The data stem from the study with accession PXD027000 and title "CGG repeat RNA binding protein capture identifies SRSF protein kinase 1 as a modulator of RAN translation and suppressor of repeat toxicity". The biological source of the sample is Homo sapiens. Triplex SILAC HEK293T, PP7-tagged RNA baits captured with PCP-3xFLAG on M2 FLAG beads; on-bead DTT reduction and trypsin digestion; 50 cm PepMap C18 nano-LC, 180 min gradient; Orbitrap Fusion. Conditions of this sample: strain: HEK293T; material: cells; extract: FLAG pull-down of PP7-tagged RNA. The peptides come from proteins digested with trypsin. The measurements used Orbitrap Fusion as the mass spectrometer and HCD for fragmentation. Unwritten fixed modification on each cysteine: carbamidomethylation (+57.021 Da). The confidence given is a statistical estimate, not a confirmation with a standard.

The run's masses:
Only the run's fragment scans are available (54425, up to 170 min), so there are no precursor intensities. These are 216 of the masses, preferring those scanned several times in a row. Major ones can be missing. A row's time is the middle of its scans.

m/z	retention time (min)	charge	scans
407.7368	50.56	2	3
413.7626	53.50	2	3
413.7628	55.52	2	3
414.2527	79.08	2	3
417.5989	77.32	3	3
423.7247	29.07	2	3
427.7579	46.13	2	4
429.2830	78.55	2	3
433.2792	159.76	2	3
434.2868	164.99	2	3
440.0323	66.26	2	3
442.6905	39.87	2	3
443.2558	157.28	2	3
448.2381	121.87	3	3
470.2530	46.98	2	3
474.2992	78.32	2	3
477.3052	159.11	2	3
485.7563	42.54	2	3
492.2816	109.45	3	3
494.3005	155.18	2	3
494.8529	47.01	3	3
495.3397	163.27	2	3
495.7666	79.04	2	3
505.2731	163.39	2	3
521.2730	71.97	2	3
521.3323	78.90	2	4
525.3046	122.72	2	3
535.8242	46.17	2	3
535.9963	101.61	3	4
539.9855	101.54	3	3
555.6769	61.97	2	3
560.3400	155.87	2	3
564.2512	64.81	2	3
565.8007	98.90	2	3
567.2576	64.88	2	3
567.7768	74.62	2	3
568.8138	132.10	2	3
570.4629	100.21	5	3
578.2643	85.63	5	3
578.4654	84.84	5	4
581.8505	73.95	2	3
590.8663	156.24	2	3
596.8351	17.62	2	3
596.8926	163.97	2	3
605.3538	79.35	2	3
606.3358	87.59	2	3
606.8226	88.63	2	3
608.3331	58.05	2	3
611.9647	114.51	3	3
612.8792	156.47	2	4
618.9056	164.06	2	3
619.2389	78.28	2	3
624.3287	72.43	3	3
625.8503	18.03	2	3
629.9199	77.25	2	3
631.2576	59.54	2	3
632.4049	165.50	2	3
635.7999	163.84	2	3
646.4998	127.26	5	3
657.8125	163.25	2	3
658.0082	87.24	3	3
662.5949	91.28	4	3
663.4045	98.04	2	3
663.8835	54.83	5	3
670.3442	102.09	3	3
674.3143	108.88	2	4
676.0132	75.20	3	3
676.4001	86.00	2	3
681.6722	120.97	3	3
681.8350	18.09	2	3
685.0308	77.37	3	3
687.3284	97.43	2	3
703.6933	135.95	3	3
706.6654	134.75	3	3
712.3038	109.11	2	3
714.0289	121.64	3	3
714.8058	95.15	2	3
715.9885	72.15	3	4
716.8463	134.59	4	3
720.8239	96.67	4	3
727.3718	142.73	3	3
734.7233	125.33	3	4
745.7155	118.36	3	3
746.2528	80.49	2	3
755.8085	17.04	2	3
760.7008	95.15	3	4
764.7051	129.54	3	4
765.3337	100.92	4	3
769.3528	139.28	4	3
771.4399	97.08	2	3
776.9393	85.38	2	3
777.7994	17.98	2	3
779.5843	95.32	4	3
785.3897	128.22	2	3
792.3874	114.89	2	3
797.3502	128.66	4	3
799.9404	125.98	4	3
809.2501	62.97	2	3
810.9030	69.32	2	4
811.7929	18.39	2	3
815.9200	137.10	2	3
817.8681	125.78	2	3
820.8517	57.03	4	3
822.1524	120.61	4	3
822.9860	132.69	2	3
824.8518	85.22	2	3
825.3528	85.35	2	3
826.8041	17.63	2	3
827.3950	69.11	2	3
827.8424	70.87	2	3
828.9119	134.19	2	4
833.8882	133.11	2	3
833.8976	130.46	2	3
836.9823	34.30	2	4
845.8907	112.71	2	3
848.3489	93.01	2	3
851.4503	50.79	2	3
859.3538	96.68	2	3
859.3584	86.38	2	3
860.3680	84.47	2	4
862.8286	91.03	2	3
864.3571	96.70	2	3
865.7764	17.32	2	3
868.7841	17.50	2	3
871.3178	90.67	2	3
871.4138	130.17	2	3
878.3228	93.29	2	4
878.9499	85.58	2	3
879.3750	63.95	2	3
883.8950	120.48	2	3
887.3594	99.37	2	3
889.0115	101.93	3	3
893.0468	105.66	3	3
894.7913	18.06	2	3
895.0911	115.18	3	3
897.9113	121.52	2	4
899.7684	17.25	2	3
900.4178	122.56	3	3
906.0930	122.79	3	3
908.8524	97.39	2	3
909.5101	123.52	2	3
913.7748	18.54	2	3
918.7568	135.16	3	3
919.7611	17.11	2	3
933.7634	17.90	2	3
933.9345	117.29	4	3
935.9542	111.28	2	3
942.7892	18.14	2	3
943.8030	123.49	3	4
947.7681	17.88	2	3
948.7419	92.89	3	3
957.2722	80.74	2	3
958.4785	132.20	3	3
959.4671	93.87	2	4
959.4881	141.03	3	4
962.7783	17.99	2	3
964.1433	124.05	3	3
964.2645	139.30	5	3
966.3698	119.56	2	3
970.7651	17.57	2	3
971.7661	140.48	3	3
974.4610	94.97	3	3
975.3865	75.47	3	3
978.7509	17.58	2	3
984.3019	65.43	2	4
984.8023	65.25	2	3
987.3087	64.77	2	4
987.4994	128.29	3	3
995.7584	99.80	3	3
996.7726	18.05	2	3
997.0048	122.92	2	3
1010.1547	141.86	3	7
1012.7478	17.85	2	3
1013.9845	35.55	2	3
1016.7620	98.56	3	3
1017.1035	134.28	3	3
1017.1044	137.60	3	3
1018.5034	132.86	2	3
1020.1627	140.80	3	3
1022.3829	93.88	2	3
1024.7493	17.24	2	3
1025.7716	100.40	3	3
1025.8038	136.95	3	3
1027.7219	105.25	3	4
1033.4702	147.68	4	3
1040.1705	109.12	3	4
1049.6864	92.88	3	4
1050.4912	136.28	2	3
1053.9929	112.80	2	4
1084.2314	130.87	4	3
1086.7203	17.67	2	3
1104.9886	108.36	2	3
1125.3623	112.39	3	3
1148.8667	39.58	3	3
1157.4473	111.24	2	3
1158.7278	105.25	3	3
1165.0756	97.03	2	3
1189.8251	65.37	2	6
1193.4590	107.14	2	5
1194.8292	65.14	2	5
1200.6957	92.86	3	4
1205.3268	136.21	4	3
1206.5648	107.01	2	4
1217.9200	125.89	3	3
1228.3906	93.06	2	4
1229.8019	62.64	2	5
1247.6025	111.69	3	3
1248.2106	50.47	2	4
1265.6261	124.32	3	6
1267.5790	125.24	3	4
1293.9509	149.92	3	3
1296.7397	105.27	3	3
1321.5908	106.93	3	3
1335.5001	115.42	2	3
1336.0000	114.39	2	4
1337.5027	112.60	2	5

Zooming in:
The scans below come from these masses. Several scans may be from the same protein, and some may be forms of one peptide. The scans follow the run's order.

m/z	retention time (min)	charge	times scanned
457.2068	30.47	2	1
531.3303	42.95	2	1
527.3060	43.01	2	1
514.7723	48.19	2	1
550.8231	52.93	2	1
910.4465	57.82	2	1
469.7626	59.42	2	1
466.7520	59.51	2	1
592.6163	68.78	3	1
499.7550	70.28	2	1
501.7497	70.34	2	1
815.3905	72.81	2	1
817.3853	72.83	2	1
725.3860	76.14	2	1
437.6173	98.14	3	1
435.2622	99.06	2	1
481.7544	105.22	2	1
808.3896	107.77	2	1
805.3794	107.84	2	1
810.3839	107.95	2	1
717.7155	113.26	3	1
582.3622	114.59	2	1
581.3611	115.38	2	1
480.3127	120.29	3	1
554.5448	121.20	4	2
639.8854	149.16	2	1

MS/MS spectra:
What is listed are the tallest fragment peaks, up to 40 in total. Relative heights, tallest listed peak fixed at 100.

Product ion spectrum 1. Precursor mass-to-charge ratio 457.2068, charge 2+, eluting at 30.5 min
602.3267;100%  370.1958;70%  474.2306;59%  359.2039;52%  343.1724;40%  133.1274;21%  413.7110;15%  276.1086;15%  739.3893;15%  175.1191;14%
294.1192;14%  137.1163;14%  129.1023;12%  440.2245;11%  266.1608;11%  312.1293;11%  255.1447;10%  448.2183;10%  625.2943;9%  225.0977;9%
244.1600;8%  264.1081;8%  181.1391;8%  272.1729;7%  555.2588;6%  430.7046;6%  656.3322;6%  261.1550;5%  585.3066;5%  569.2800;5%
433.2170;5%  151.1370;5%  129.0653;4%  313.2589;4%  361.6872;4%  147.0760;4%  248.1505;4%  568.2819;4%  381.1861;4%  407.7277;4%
ID: SGGSGGSGGER(+6) (confidence 0.65)
From: U4/U6.U5 tri-snRNP-associated protein 1 (SART1, O43290), if the peptide is right
Fragment matches: 181.1391 is y1, 568.2819 is y6, 625.2943 is y7

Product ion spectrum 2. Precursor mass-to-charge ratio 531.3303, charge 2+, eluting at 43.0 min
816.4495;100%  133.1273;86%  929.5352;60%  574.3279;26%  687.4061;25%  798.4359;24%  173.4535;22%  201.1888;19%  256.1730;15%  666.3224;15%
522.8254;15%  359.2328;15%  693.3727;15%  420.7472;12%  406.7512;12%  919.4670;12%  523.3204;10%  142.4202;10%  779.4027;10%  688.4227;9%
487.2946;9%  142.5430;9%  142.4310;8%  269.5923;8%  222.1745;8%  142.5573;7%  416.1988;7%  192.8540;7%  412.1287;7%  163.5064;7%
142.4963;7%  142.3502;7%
ID: K(+4)IEISQHAK(+4) (confidence 0.99)
From: Large ribosomal subunit protein eL43 (RPL37A, P61513)
Fragment matches: 133.1273 is y1-H2O, 222.1745 is y2, 359.2328 is y3, 420.7472 is b7++, 487.2946 is y4, 574.3279 is y5, 687.4061 is y6, 798.4359 is y7-H2O, 816.4495 is y7, 929.5352 is y8

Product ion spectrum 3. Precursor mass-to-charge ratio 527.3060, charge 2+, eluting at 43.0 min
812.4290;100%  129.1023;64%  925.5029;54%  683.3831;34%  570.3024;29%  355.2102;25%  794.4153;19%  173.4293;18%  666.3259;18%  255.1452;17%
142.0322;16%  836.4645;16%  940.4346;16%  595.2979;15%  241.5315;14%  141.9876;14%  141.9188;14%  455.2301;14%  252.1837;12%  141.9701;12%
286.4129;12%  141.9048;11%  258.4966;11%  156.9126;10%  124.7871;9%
ID: KIEISQHAK (confidence 0.99)
From: Large ribosomal subunit protein eL43 (RPL37A, P61513)
Fragment matches: 129.1023 is y1-H2O, 355.2102 is y3, 570.3024 is y5, 683.3831 is y6, 794.4153 is y7-H2O, 812.4290 is y7, 836.4645 is b7, 925.5029 is y8

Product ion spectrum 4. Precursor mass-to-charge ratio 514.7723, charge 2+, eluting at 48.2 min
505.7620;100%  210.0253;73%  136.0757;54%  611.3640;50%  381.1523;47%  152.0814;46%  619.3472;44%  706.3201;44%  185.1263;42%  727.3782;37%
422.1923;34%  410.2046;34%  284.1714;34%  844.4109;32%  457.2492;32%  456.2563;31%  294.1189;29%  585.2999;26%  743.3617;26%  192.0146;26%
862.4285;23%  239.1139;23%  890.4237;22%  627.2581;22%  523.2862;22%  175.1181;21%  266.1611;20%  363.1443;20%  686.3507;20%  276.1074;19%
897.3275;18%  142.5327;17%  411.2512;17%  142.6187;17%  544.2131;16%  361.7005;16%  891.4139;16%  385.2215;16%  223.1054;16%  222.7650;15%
ID: R(+10)QDLYSAR(+10) (confidence 0.99)
From: U4/U6.U5 tri-snRNP-associated protein 1 (SART1, O43290)
Fragment matches: 136.0757 is Y immonium, 185.1263 is y1, 410.2046 is b3, 505.7620 is precursor-H2O++, 523.2862 is b4, 619.3472 is y5, 686.3507 is b5, 844.4109 is b7, 862.4285 is y7

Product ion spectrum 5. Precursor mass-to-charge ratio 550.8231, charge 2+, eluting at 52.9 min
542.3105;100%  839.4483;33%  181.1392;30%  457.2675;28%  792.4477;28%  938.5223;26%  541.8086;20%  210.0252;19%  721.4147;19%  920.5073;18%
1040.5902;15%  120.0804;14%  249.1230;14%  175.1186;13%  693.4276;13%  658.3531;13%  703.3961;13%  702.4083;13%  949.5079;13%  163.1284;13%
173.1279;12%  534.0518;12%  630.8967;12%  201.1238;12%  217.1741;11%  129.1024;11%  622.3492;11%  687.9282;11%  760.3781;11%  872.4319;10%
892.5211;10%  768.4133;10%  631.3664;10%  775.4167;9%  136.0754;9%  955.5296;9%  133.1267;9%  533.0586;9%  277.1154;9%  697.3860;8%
ID: R(+6)VAAMSVAQR(+6) (confidence 0.99)
From: ATP-dependent RNA helicase DHX15 (DHX15, O43143)
Fragment matches: 163.1284 is y1-H2O, 181.1392 is y1, 541.8086 is precursor-H2O++, 542.3105 is precursor-NH3++, 622.3492 is b6, 697.3860 is y6, 703.3961 is b7-H2O, 721.4147 is b7, 768.4133 is y7, 775.4167 is b8-NH3, 792.4477 is b8, 839.4483 is y8, 920.5073 is b9, 938.5223 is y9

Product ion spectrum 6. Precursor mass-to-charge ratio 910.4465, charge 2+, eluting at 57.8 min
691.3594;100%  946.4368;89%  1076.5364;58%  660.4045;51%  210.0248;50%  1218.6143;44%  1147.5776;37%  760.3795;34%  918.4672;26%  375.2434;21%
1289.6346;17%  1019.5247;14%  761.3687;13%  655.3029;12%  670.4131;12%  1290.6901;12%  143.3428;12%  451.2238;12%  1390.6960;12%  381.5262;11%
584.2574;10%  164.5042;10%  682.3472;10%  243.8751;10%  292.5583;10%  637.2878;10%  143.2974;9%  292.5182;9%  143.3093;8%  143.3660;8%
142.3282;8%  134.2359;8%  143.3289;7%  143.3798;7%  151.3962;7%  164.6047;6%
ID: EAAGTTAAAGTGGATEQPPR(+6) (confidence 0.90)
From: U4/U6.U5 tri-snRNP-associated protein 1 (SART1, O43290)
Fragment matches: 375.2434 is y3, 584.2574 is b7-H2O, 655.3029 is b8-H2O, 918.4672 is y9, 1019.5247 is y10, 1076.5364 is y11, 1147.5776 is y12, 1218.6143 is y13, 1289.6346 is y14, 1390.6960 is y15

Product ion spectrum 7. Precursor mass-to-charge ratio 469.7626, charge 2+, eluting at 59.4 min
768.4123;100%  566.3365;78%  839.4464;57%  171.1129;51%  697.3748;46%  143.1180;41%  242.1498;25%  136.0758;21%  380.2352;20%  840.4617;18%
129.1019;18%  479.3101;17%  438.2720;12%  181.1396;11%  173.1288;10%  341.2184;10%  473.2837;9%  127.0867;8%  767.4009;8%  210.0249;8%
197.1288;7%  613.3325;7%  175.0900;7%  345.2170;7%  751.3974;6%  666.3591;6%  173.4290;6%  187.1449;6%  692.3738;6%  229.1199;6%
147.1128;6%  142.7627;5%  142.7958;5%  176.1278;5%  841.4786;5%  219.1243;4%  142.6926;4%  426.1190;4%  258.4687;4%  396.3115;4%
Against scan 5, the neutral mass is about 162.12 Da lighter. Shared peaks include that scan's y1, y6, y7 and y8.
ID: VAAMSVAQR(+6) (confidence 0.99)
From: ATP-dependent RNA helicase DHX15 (DHX15, O43143)
Fragment matches: 143.1180 is a2, 171.1129 is b2, 181.1396 is y1, 242.1498 is b3, 380.2352 is y3, 566.3365 is y5, 697.3748 is y6, 768.4123 is y7, 839.4464 is y8

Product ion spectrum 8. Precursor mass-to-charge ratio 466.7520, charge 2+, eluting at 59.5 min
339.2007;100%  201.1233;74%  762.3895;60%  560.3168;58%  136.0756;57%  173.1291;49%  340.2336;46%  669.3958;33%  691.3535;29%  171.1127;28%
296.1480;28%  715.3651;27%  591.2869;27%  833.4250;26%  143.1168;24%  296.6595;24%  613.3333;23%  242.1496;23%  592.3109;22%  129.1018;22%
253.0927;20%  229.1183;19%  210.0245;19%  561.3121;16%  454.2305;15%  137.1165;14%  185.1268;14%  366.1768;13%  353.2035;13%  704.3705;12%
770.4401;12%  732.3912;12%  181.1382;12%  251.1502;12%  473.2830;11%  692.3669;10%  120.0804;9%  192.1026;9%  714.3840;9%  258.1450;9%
Against scan 7, the neutral mass is about 6.02 Da lighter. Recurring here: scan 7's b2 and b3. Moved by the same mass: that scan's y5 to 560.3168, y6 to 691.3535, y7 to 762.3895, y8 to 833.4250.
ID: VAAMSVAQR (confidence 0.99)
From: ATP-dependent RNA helicase DHX15 (DHX15, O43143)
Fragment matches: 143.1168 is a2, 171.1127 is b2, 242.1496 is b3, 258.1450 is internal SVA, 473.2830 is y4, 560.3168 is y5, 691.3535 is y6, 762.3895 is y7, 833.4250 is y8

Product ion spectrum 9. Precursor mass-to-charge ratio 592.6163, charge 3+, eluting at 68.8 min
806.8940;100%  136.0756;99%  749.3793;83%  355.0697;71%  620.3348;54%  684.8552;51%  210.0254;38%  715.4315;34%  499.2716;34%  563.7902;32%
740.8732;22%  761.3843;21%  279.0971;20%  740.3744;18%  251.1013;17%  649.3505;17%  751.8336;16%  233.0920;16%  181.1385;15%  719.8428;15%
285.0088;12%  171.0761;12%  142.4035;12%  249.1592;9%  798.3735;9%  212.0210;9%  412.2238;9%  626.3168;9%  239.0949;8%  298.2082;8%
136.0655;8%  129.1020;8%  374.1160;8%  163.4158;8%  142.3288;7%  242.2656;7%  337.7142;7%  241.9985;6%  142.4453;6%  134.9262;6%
ID: YDEELEGER(+6)PHSFR(+6) (confidence 0.99)
From: U4/U6.U5 tri-snRNP-associated protein 1 (SART1, O43290)
Fragment matches: 136.0756 is Y immonium, 181.1385 is y1, 251.1013 is a2, 279.0971 is b2, 374.1160 is internal DEE, 499.2716 is y8++, 563.7902 is y9++, 620.3348 is y10++, 649.3505 is y5, 684.8552 is y11++, 740.3744 is y12-H2O++, 740.8732 is y12-H2O++ isotope, 749.3793 is y12++, 798.3735 is y13-NH3++, 806.8940 is y13++

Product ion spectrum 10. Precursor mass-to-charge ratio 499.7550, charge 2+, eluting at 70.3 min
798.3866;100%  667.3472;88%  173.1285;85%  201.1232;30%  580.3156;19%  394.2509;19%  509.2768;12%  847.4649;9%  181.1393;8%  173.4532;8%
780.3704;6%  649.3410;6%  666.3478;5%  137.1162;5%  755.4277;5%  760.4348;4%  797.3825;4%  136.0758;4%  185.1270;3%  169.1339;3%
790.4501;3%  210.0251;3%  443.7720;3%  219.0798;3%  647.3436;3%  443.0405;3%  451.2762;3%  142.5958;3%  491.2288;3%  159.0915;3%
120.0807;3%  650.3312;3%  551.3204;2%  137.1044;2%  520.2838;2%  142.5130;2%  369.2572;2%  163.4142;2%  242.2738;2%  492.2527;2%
ID: SLMSADNVR(+6) (confidence 0.99)
From: ATP-dependent RNA helicase DHX15 (DHX15, O43143)
Fragment matches: 173.1285 is a2, 181.1393 is y1, 201.1232 is b2, 219.0798 is internal MS, 394.2509 is y3, 492.2527 is y4-NH3, 509.2768 is y4, 580.3156 is y5, 649.3410 is y6-H2O, 667.3472 is y6, 780.3704 is y7-H2O, 798.3866 is y7

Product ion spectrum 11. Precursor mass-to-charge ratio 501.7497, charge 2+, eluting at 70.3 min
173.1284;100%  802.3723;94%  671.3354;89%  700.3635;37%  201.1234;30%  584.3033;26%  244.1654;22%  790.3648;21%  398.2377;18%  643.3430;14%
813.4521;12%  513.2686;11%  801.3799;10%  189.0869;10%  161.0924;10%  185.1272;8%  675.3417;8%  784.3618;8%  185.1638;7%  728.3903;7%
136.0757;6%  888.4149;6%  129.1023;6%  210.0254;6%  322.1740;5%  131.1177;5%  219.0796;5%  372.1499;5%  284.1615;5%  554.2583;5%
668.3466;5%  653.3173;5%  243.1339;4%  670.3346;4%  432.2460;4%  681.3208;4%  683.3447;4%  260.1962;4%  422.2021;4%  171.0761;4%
Against scan 10, the neutral mass is about 3.99 Da heavier. The peaks in common include scan 10's b2. Shifted by that mass: that scan's y1 to 185.1272, y3 to 398.2377, y4 to 513.2686, y5 to 584.3033, y6 to 671.3354.
ID: SLMSADNVR(+10) (confidence 0.99)
From: ATP-dependent RNA helicase DHX15 (DHX15, O43143)
Fragment matches: 173.1284 is a2, 185.1272 is y1, 201.1234 is b2, 219.0796 is internal MS, 398.2377 is y3, 513.2686 is y4, 584.3033 is y5, 671.3354 is y6, 784.3618 is y7-H2O, 802.3723 is y7

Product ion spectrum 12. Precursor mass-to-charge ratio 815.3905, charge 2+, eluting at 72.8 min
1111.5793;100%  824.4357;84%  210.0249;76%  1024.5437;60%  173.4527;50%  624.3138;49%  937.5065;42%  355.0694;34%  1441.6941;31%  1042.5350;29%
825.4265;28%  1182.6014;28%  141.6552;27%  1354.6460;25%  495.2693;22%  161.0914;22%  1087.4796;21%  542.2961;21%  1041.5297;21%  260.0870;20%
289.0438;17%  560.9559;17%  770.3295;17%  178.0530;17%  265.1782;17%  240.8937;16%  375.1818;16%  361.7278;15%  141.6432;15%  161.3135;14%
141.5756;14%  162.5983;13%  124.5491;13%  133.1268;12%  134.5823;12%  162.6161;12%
ID: TSSGDASSLSIEETNK(+4) (confidence 0.99)
From: U4/U6.U5 tri-snRNP-associated protein 1 (SART1, O43290)
Fragment matches: 133.1268 is y1-H2O, 161.0914 is a2, 260.0870 is internal SGD, 265.1782 is y2, 495.2693 is y4, 624.3138 is y5, 824.4357 is y7, 937.5065 is y8, 1024.5437 is y9, 1111.5793 is y10, 1182.6014 is y11, 1354.6460 is y13, 1441.6941 is y14

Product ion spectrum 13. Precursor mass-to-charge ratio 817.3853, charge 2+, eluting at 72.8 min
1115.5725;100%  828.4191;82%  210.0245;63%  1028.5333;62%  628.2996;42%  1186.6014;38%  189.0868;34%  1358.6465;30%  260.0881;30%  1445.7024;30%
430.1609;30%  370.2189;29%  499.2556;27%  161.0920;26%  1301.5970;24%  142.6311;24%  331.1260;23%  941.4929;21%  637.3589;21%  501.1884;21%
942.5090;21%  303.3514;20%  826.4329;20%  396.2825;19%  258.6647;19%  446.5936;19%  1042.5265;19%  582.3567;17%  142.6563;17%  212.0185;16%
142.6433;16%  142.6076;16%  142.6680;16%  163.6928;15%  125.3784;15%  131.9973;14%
Relative to scan 12, this peptide measures about 3.99 Da heavier. Shifted by that mass: scan 12's y4 to 499.2556, y5 to 628.2996, y7 to 828.4191, y8 to 941.4929, y9 to 1028.5333.
ID: TSSGDASSLSIEETNK(+8) (confidence 0.99)
From: U4/U6.U5 tri-snRNP-associated protein 1 (SART1, O43290)
Fragment matches: 161.0920 is a2, 189.0868 is b2, 260.0881 is internal SGD, 331.1260 is internal SGDA, 370.2189 is y3, 430.1609 is b5-H2O, 499.2556 is y4, 501.1884 is b6-H2O, 628.2996 is y5, 828.4191 is y7, 941.4929 is y8, 1028.5333 is y9, 1115.5725 is y10, 1186.6014 is y11, 1358.6465 is y13, 1445.7024 is y14

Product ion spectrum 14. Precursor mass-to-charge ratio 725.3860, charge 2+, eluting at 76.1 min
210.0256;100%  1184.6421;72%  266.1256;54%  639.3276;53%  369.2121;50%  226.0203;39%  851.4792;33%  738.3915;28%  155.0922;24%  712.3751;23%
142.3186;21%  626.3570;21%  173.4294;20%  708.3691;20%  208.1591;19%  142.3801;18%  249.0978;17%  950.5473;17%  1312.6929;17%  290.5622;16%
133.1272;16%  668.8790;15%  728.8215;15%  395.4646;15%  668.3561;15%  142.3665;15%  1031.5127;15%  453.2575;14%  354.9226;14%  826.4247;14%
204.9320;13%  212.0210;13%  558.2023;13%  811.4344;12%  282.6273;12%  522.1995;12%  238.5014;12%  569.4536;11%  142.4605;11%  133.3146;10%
ID: HQSFVLVGETGSGK(+4) (confidence 0.99)
From: ATP-dependent RNA helicase DHX15 (DHX15, O43143)
Fragment matches: 133.1272 is y1-H2O, 208.1591 is y2, 249.0978 is b2-NH3, 266.1256 is b2, 453.2575 is y5, 639.3276 is y7, 712.3751 is b6, 738.3915 is y8, 811.4344 is b7, 851.4792 is y9, 950.5473 is y10, 1184.6421 is y12, 1312.6929 is y13

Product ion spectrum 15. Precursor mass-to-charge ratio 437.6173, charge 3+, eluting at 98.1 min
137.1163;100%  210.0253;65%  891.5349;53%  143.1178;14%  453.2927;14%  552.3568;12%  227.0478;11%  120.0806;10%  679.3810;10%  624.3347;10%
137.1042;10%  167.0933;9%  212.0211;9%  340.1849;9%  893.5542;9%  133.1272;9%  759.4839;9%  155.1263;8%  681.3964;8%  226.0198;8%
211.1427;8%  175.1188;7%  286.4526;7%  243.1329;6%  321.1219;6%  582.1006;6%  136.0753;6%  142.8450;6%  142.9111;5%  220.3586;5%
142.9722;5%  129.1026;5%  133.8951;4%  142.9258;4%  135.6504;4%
ID: LGLK(+8)PLEVNAIK(+8) (confidence 0.85)
From: U4/U6.U5 tri-snRNP-associated protein 1 (SART1, O43290)
Fragment matches: 137.1163 is y1-H2O, 143.1178 is a2, 155.1263 is y1, 340.1849 is internal PLE, 453.2927 is y4, 552.3568 is y5, 624.3347 is internal PLEVNA, 681.3964 is y6, 759.4839 is b7, 891.5349 is y8

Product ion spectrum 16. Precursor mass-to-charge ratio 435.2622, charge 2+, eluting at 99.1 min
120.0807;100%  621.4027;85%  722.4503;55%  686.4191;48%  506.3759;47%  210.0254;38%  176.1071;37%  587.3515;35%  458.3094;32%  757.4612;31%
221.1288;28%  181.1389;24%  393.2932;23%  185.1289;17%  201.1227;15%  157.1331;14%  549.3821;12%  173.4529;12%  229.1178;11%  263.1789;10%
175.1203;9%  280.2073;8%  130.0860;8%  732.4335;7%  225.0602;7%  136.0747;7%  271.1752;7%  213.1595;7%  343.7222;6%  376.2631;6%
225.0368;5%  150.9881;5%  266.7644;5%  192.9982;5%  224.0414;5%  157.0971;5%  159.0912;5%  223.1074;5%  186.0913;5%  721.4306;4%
ID: FTDILVR(+6) (confidence 0.99)
From: ATP-dependent RNA helicase DHX15 (DHX15, O43143)
Fragment matches: 120.0807 is F immonium, 181.1389 is y1, 201.1227 is internal DI-CO, 213.1595 is internal LV, 221.1288 is a2, 229.1178 is internal DI, 263.1789 is y2-NH3, 280.2073 is y2, 376.2631 is y3-NH3, 393.2932 is y3, 506.3759 is y4, 621.4027 is y5, 722.4503 is y6

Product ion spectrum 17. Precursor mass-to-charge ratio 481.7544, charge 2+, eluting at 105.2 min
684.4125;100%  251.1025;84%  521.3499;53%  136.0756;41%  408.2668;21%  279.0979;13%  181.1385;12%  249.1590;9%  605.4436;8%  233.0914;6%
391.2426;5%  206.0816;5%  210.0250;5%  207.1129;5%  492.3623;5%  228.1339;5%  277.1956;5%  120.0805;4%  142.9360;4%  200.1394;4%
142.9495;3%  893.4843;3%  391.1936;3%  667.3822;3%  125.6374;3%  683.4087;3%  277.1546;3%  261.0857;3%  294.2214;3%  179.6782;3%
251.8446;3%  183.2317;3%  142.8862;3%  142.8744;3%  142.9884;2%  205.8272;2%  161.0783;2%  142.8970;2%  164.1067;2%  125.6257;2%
ID: DYYINIR(+6) (confidence 0.99)
From: ATP-dependent RNA helicase DHX15 (DHX15, O43143)
Fragment matches: 136.0756 is Y immonium, 181.1385 is y1, 200.1394 is internal IN-CO, 228.1339 is internal IN, 249.1590 is internal YI-CO, 251.1025 is a2, 261.0857 is b2-H2O, 277.1546 is internal YI, 277.1956 is y2-NH3, 279.0979 is b2, 294.2214 is y2, 391.2426 is y3-NH3, 408.2668 is y3, 521.3499 is y4, 667.3822 is y5-NH3, 684.4125 is y5

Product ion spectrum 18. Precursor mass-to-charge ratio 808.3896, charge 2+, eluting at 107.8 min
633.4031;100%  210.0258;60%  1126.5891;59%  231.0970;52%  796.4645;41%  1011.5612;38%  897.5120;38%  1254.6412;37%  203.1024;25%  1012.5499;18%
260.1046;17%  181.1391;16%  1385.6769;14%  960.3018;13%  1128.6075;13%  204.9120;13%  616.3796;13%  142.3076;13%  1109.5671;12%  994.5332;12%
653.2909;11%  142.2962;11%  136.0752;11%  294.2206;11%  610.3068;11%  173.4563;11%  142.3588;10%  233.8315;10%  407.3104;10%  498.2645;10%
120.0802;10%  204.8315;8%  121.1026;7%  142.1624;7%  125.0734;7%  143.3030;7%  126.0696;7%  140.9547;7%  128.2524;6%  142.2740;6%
ID: TEMQDNTYPEILR(+6) (confidence 0.99)
From: ATP-dependent RNA helicase DHX15 (DHX15, O43143)
Fragment matches: 136.0752 is Y immonium, 181.1391 is y1, 203.1024 is a2, 231.0970 is b2, 260.1046 is internal MQ, 294.2206 is y2, 407.3104 is y3, 616.3796 is y5-NH3, 633.4031 is y5, 796.4645 is y6, 897.5120 is y7, 994.5332 is y8-NH3, 1011.5612 is y8, 1109.5671 is y9-NH3, 1126.5891 is y9, 1254.6412 is y10, 1385.6769 is y11

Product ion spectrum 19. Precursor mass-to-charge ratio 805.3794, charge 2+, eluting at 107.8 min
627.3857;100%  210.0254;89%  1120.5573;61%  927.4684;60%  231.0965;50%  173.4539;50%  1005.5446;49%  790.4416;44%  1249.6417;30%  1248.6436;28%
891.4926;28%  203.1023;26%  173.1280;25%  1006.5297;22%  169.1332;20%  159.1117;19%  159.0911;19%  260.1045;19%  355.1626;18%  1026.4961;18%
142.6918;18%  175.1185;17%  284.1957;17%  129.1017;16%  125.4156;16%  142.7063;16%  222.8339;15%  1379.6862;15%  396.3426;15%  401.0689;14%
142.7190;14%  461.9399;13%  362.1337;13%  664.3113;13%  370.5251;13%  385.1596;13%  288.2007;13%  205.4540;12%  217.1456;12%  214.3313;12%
Compared with scan 18, the neutral mass is about 6.02 Da lighter. Shared peaks include that scan's b2. Moved by the same mass: that scan's y1 to 175.1185, y2 to 288.2007, y5 to 627.3857, y6 to 790.4416, y7 to 891.4926.
ID: TEMQDNTYPEILR (confidence 0.99)
From: ATP-dependent RNA helicase DHX15 (DHX15, O43143)
Fragment matches: 175.1185 is y1, 203.1023 is a2, 231.0965 is b2, 260.1045 is internal MQ, 288.2007 is y2, 362.1337 is b3, 627.3857 is y5, 790.4416 is y6, 891.4926 is y7, 1005.5446 is y8, 1120.5573 is y9, 1248.6436 is y10, 1249.6417 is y10 isotope, 1379.6862 is y11

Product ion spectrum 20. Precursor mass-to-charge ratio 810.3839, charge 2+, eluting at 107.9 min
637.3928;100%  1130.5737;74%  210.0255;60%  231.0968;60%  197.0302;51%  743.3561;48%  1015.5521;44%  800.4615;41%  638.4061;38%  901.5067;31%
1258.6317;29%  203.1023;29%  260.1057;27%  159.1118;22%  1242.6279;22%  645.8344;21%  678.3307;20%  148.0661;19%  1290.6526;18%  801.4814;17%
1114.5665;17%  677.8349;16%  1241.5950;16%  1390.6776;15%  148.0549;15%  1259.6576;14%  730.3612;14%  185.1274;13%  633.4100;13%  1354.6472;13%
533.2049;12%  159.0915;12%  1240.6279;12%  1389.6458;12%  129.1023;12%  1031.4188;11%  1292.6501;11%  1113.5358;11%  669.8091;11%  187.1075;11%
Against scan 19, the neutral mass is about 10.01 Da heavier. Recurring here: that scan's b2. Shifted by that mass: scan 19's y1 to 185.1274, y5 to 637.3928, y6 to 800.4615, y7 to 901.5067, y8 to 1015.5521.
ID: TEMQDNTYPEILR(+10) (confidence 0.99)
From: ATP-dependent RNA helicase DHX15 (DHX15, O43143)
Fragment matches: 185.1274 is y1, 203.1023 is a2, 231.0968 is b2, 260.1057 is internal MQ, 637.3928 is y5, 800.4615 is y6, 901.5067 is y7, 1015.5521 is y8, 1113.5358 is y9-NH3, 1130.5737 is y9, 1240.6279 is y10-H2O, 1241.5950 is y10-NH3, 1258.6317 is y10, 1389.6458 is y11

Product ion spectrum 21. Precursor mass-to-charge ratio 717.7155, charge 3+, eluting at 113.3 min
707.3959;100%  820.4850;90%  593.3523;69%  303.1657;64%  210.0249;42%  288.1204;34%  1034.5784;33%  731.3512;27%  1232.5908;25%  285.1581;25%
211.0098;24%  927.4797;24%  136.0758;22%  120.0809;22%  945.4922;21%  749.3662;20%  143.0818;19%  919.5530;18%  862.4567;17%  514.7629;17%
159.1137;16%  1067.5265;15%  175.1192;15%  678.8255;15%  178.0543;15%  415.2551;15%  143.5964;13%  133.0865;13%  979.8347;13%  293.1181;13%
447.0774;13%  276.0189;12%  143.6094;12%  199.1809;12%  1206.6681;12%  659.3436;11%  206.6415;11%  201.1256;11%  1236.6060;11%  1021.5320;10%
ID: EAGTK(+4)EEPVTADVINPMALR(+6) (confidence 0.90)
From: U4/U6.U5 tri-snRNP-associated protein 1 (SART1, O43290)
Fragment matches: 201.1256 is internal VT, 288.1204 is internal TAD, 514.7629 is b10-H2O++, 593.3523 is y5, 707.3959 is y6, 731.3512 is b7-H2O, 749.3662 is b7, 820.4850 is y7, 919.5530 is y8, 927.4797 is b9-H2O, 945.4922 is b9, 1034.5784 is y9, 1206.6681 is y11, 1232.5908 is b12

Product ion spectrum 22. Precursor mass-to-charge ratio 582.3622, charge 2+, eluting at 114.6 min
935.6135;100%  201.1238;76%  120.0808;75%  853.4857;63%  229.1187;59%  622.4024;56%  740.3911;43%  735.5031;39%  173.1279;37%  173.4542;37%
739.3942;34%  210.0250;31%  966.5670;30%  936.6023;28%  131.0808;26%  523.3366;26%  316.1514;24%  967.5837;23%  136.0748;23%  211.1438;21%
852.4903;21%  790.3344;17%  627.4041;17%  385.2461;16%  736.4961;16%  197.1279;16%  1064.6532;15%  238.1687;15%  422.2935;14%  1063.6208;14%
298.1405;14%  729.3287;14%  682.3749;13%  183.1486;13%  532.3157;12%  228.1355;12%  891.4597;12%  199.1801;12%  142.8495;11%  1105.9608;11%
ID: VESLLVTAISK(+4) (confidence 0.99)
From: ATP-dependent RNA helicase DHX15 (DHX15, O43143)
Fragment matches: 201.1238 is a2, 229.1187 is b2, 238.1687 is y2, 298.1405 is b3-H2O, 316.1514 is b3, 385.2461 is internal LVTA, 422.2935 is y4, 523.3366 is y5, 622.4024 is y6, 735.5031 is y7, 935.6135 is y9, 1064.6532 is y10

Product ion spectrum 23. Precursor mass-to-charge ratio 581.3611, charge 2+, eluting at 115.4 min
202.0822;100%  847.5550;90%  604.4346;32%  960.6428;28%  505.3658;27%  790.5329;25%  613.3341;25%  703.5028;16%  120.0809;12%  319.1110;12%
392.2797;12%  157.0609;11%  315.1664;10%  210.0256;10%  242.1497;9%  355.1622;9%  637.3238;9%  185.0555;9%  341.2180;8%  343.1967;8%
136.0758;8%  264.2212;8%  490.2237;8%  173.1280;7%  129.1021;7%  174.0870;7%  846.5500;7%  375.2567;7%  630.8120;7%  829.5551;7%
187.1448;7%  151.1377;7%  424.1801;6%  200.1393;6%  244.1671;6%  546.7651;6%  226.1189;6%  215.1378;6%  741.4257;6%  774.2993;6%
ID: SNLGSVVLQLK(+4) (confidence 0.99)
From: ATP-dependent RNA helicase DHX15 (DHX15, O43143)
Fragment matches: 151.1377 is y1, 174.0870 is a2, 185.0555 is b2-NH3, 202.0822 is b2, 242.1497 is internal LQ, 264.2212 is y2, 315.1664 is b3, 341.2180 is internal VLQ, 343.1967 is internal GSVV, 355.1622 is b4-NH3, 375.2567 is y3-NH3, 392.2797 is y3, 505.3658 is y4, 604.4346 is y5, 703.5028 is y6, 790.5329 is y7, 829.5551 is y8-H2O, 847.5550 is y8, 960.6428 is y9

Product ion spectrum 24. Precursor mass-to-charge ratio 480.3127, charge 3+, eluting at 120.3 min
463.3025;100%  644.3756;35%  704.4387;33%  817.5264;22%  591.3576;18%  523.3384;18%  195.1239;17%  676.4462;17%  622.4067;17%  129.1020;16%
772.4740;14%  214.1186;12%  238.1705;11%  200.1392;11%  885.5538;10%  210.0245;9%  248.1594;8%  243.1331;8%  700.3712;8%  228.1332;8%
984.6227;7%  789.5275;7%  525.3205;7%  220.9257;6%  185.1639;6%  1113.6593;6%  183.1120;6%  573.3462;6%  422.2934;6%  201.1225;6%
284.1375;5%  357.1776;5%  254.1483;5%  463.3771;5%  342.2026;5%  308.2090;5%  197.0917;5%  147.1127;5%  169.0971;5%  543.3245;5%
Against scan 22, the neutral mass is about 275.21 Da heavier. Shared peaks include that scan's y2, y4, y5 and y6. Moved by the same mass: scan 22's b3 to 591.3576 (b5 here).
ID: IR(+6)VESLLVTAISK(+4) (confidence 0.99)
From: ATP-dependent RNA helicase DHX15 (DHX15, O43143)
Fragment matches: 238.1705 is y2, 422.2934 is y4, 523.3384 is y5, 573.3462 is b5-H2O, 591.3576 is b5, 622.4067 is y6, 676.4462 is a6, 704.4387 is b6, 789.5275 is a7, 817.5264 is b7

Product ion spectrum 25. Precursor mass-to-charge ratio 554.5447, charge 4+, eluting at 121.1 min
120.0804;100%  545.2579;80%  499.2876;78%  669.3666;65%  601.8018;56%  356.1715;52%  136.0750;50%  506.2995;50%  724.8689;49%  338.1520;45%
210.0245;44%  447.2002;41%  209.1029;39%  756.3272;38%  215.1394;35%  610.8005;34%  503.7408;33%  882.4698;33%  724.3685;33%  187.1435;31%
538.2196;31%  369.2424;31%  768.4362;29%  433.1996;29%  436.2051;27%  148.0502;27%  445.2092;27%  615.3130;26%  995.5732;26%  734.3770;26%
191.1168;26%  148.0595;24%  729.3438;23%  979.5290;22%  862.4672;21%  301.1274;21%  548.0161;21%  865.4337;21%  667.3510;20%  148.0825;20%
ID: FAHIDGDHLTLLNVYHAFK(+4) (confidence 0.99)
From: ATP-dependent RNA helicase DHX15 (DHX15, O43143)
Fragment matches: 120.0804 is F immonium, 136.0750 is Y immonium, 187.1435 is internal LT-CO, 191.1168 is a2, 209.1029 is internal AH, 215.1394 is internal LT, 301.1274 is internal YH, 356.1715 is b3, 369.2424 is y3, 447.2002 is b8++, 503.7408 is b9++, 506.2995 is y4, 545.2579 is b10-H2O++, 601.8018 is b11-H2O++, 610.8005 is b11++, 667.3510 is b12++, 669.3666 is y5, 724.3685 is b13++, 724.8689 is b13++ isotope, 756.3272 is b7, 768.4362 is y6, 865.4337 is y7-NH3, 882.4698 is y7, 995.5732 is y8

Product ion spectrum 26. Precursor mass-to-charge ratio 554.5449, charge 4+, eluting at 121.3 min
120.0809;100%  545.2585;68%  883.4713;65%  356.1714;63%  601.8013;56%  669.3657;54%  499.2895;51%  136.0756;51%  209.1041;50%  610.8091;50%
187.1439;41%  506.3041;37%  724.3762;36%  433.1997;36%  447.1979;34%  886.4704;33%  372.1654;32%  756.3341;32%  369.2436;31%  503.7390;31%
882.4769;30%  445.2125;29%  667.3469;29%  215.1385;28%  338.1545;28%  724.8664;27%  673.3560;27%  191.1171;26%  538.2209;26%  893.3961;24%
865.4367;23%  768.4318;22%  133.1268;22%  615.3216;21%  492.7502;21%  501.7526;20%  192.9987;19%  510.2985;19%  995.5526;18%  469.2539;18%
The same precursor as scan 25 and at about the same time. Recurring here: scan 25's b12++, b13++, y3, y4, y5, y6, y7 and y8.
ID: FAHIDGDHLTLLNVYHAFK(+4) (confidence 0.99)
From: ATP-dependent RNA helicase DHX15 (DHX15, O43143)
Fragment matches: 120.0809 is F immonium, 133.1268 is y1-H2O, 136.0756 is Y immonium, 187.1439 is internal LT-CO, 191.1171 is a2, 209.1041 is internal AH, 215.1385 is internal LT, 338.1545 is b3-H2O, 356.1714 is b3, 369.2436 is y3, 372.1654 is internal YHA, 447.1979 is b8++, 469.2539 is b4, 503.7390 is b9++, 506.3041 is y4, 545.2585 is b10-H2O++, 601.8013 is b11-H2O++, 610.8091 is b11++, 667.3469 is b12++, 669.3657 is y5, 724.3762 is b13++, 756.3341 is b7, 768.4318 is y6, 865.4367 is y7-NH3, 882.4769 is y7, 893.3961 is b8, 995.5526 is y8

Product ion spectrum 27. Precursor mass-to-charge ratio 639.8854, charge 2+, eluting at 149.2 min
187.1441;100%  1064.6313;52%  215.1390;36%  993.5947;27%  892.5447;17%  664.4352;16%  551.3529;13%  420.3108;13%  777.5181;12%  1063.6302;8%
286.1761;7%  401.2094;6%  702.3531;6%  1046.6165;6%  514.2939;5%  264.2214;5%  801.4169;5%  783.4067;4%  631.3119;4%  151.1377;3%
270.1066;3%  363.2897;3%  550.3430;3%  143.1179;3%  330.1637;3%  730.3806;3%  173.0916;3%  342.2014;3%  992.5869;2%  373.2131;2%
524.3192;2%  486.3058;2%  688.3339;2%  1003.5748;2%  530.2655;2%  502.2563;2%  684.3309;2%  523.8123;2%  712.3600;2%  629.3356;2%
ID: TLATDILMGVLK(+4) (confidence 0.99)
From: ATP-dependent RNA helicase DHX15 (DHX15, O43143)
Fragment matches: 151.1377 is y1, 173.0916 is internal AT, 187.1441 is a2, 215.1390 is b2, 264.2214 is y2, 286.1761 is b3, 330.1637 is internal TDI, 342.2014 is internal DIL, 363.2897 is y3, 420.3108 is y4, 523.8123 is y10-H2O++, 551.3529 is y5, 664.4352 is y6, 777.5181 is y7, 892.5447 is y8, 993.5947 is y9, 1046.6165 is y10-H2O, 1064.6313 is y10

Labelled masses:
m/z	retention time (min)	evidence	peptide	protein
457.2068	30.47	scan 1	SGGSGGSGGER(+6) (uncertain)	SART1, if the peptide is right
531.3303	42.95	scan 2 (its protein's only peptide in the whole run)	K(+4)IEISQHAK(+4)	RPL37A (rests on one peptide)
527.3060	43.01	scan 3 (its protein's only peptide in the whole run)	KIEISQHAK	RPL37A (rests on one peptide)
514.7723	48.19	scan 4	R(+10)QDLYSAR(+10)	SART1
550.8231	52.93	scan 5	R(+6)VAAMSVAQR(+6)	DHX15
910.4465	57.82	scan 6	EAAGTTAAAGTGGATEQPPR(+6)	SART1
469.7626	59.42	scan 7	VAAMSVAQR(+6)	DHX15
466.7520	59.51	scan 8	VAAMSVAQR	DHX15
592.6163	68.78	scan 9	YDEELEGER(+6)PHSFR(+6)	SART1
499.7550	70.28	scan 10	SLMSADNVR(+6)	DHX15
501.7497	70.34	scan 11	SLMSADNVR(+10)	DHX15
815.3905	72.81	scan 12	TSSGDASSLSIEETNK(+4)	SART1
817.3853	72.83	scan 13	TSSGDASSLSIEETNK(+8)	SART1
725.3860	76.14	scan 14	HQSFVLVGETGSGK(+4)	DHX15
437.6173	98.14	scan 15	LGLK(+8)PLEVNAIK(+8)	SART1
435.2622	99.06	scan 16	FTDILVR(+6)	DHX15
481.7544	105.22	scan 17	DYYINIR(+6)	DHX15
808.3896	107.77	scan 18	TEMQDNTYPEILR(+6)	DHX15
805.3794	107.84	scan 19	TEMQDNTYPEILR	DHX15
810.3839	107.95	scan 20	TEMQDNTYPEILR(+10)	DHX15
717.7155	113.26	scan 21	EAGTK(+4)EEPVTADVINPMALR(+6)	SART1
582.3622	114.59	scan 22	VESLLVTAISK(+4)	DHX15
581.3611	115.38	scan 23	SNLGSVVLQLK(+4)	DHX15
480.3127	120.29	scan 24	IR(+6)VESLLVTAISK(+4)	DHX15
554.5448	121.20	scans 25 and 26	FAHIDGDHLTLLNVYHAFK(+4)	DHX15
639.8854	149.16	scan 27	TLATDILMGVLK(+4)	DHX15

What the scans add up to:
- Scans 4, 6, 9, 12, 13, 15 and 21: 6 peptides of U4/U6.U5 tri-snRNP-associated protein 1 (SART1, O43290). These scans cover residues 12-31, 110-125, 130-141, 143-162, 245-252 and 337-350 of its 800 residues. Scan 1 may belong here too.
- Scans 5, 7, 8, 10, 11, 14, 16, 17, 18, 19, 20, 22, 23, 24, 25, 26 and 27: 12 peptides of ATP-dependent RNA helicase DHX15 (DHX15, O43143). These scans cover residues 146-166, 195-204, 266-277, 451-463, 492-515, 617-635, 653-661 and 684-690 of its 795 residues.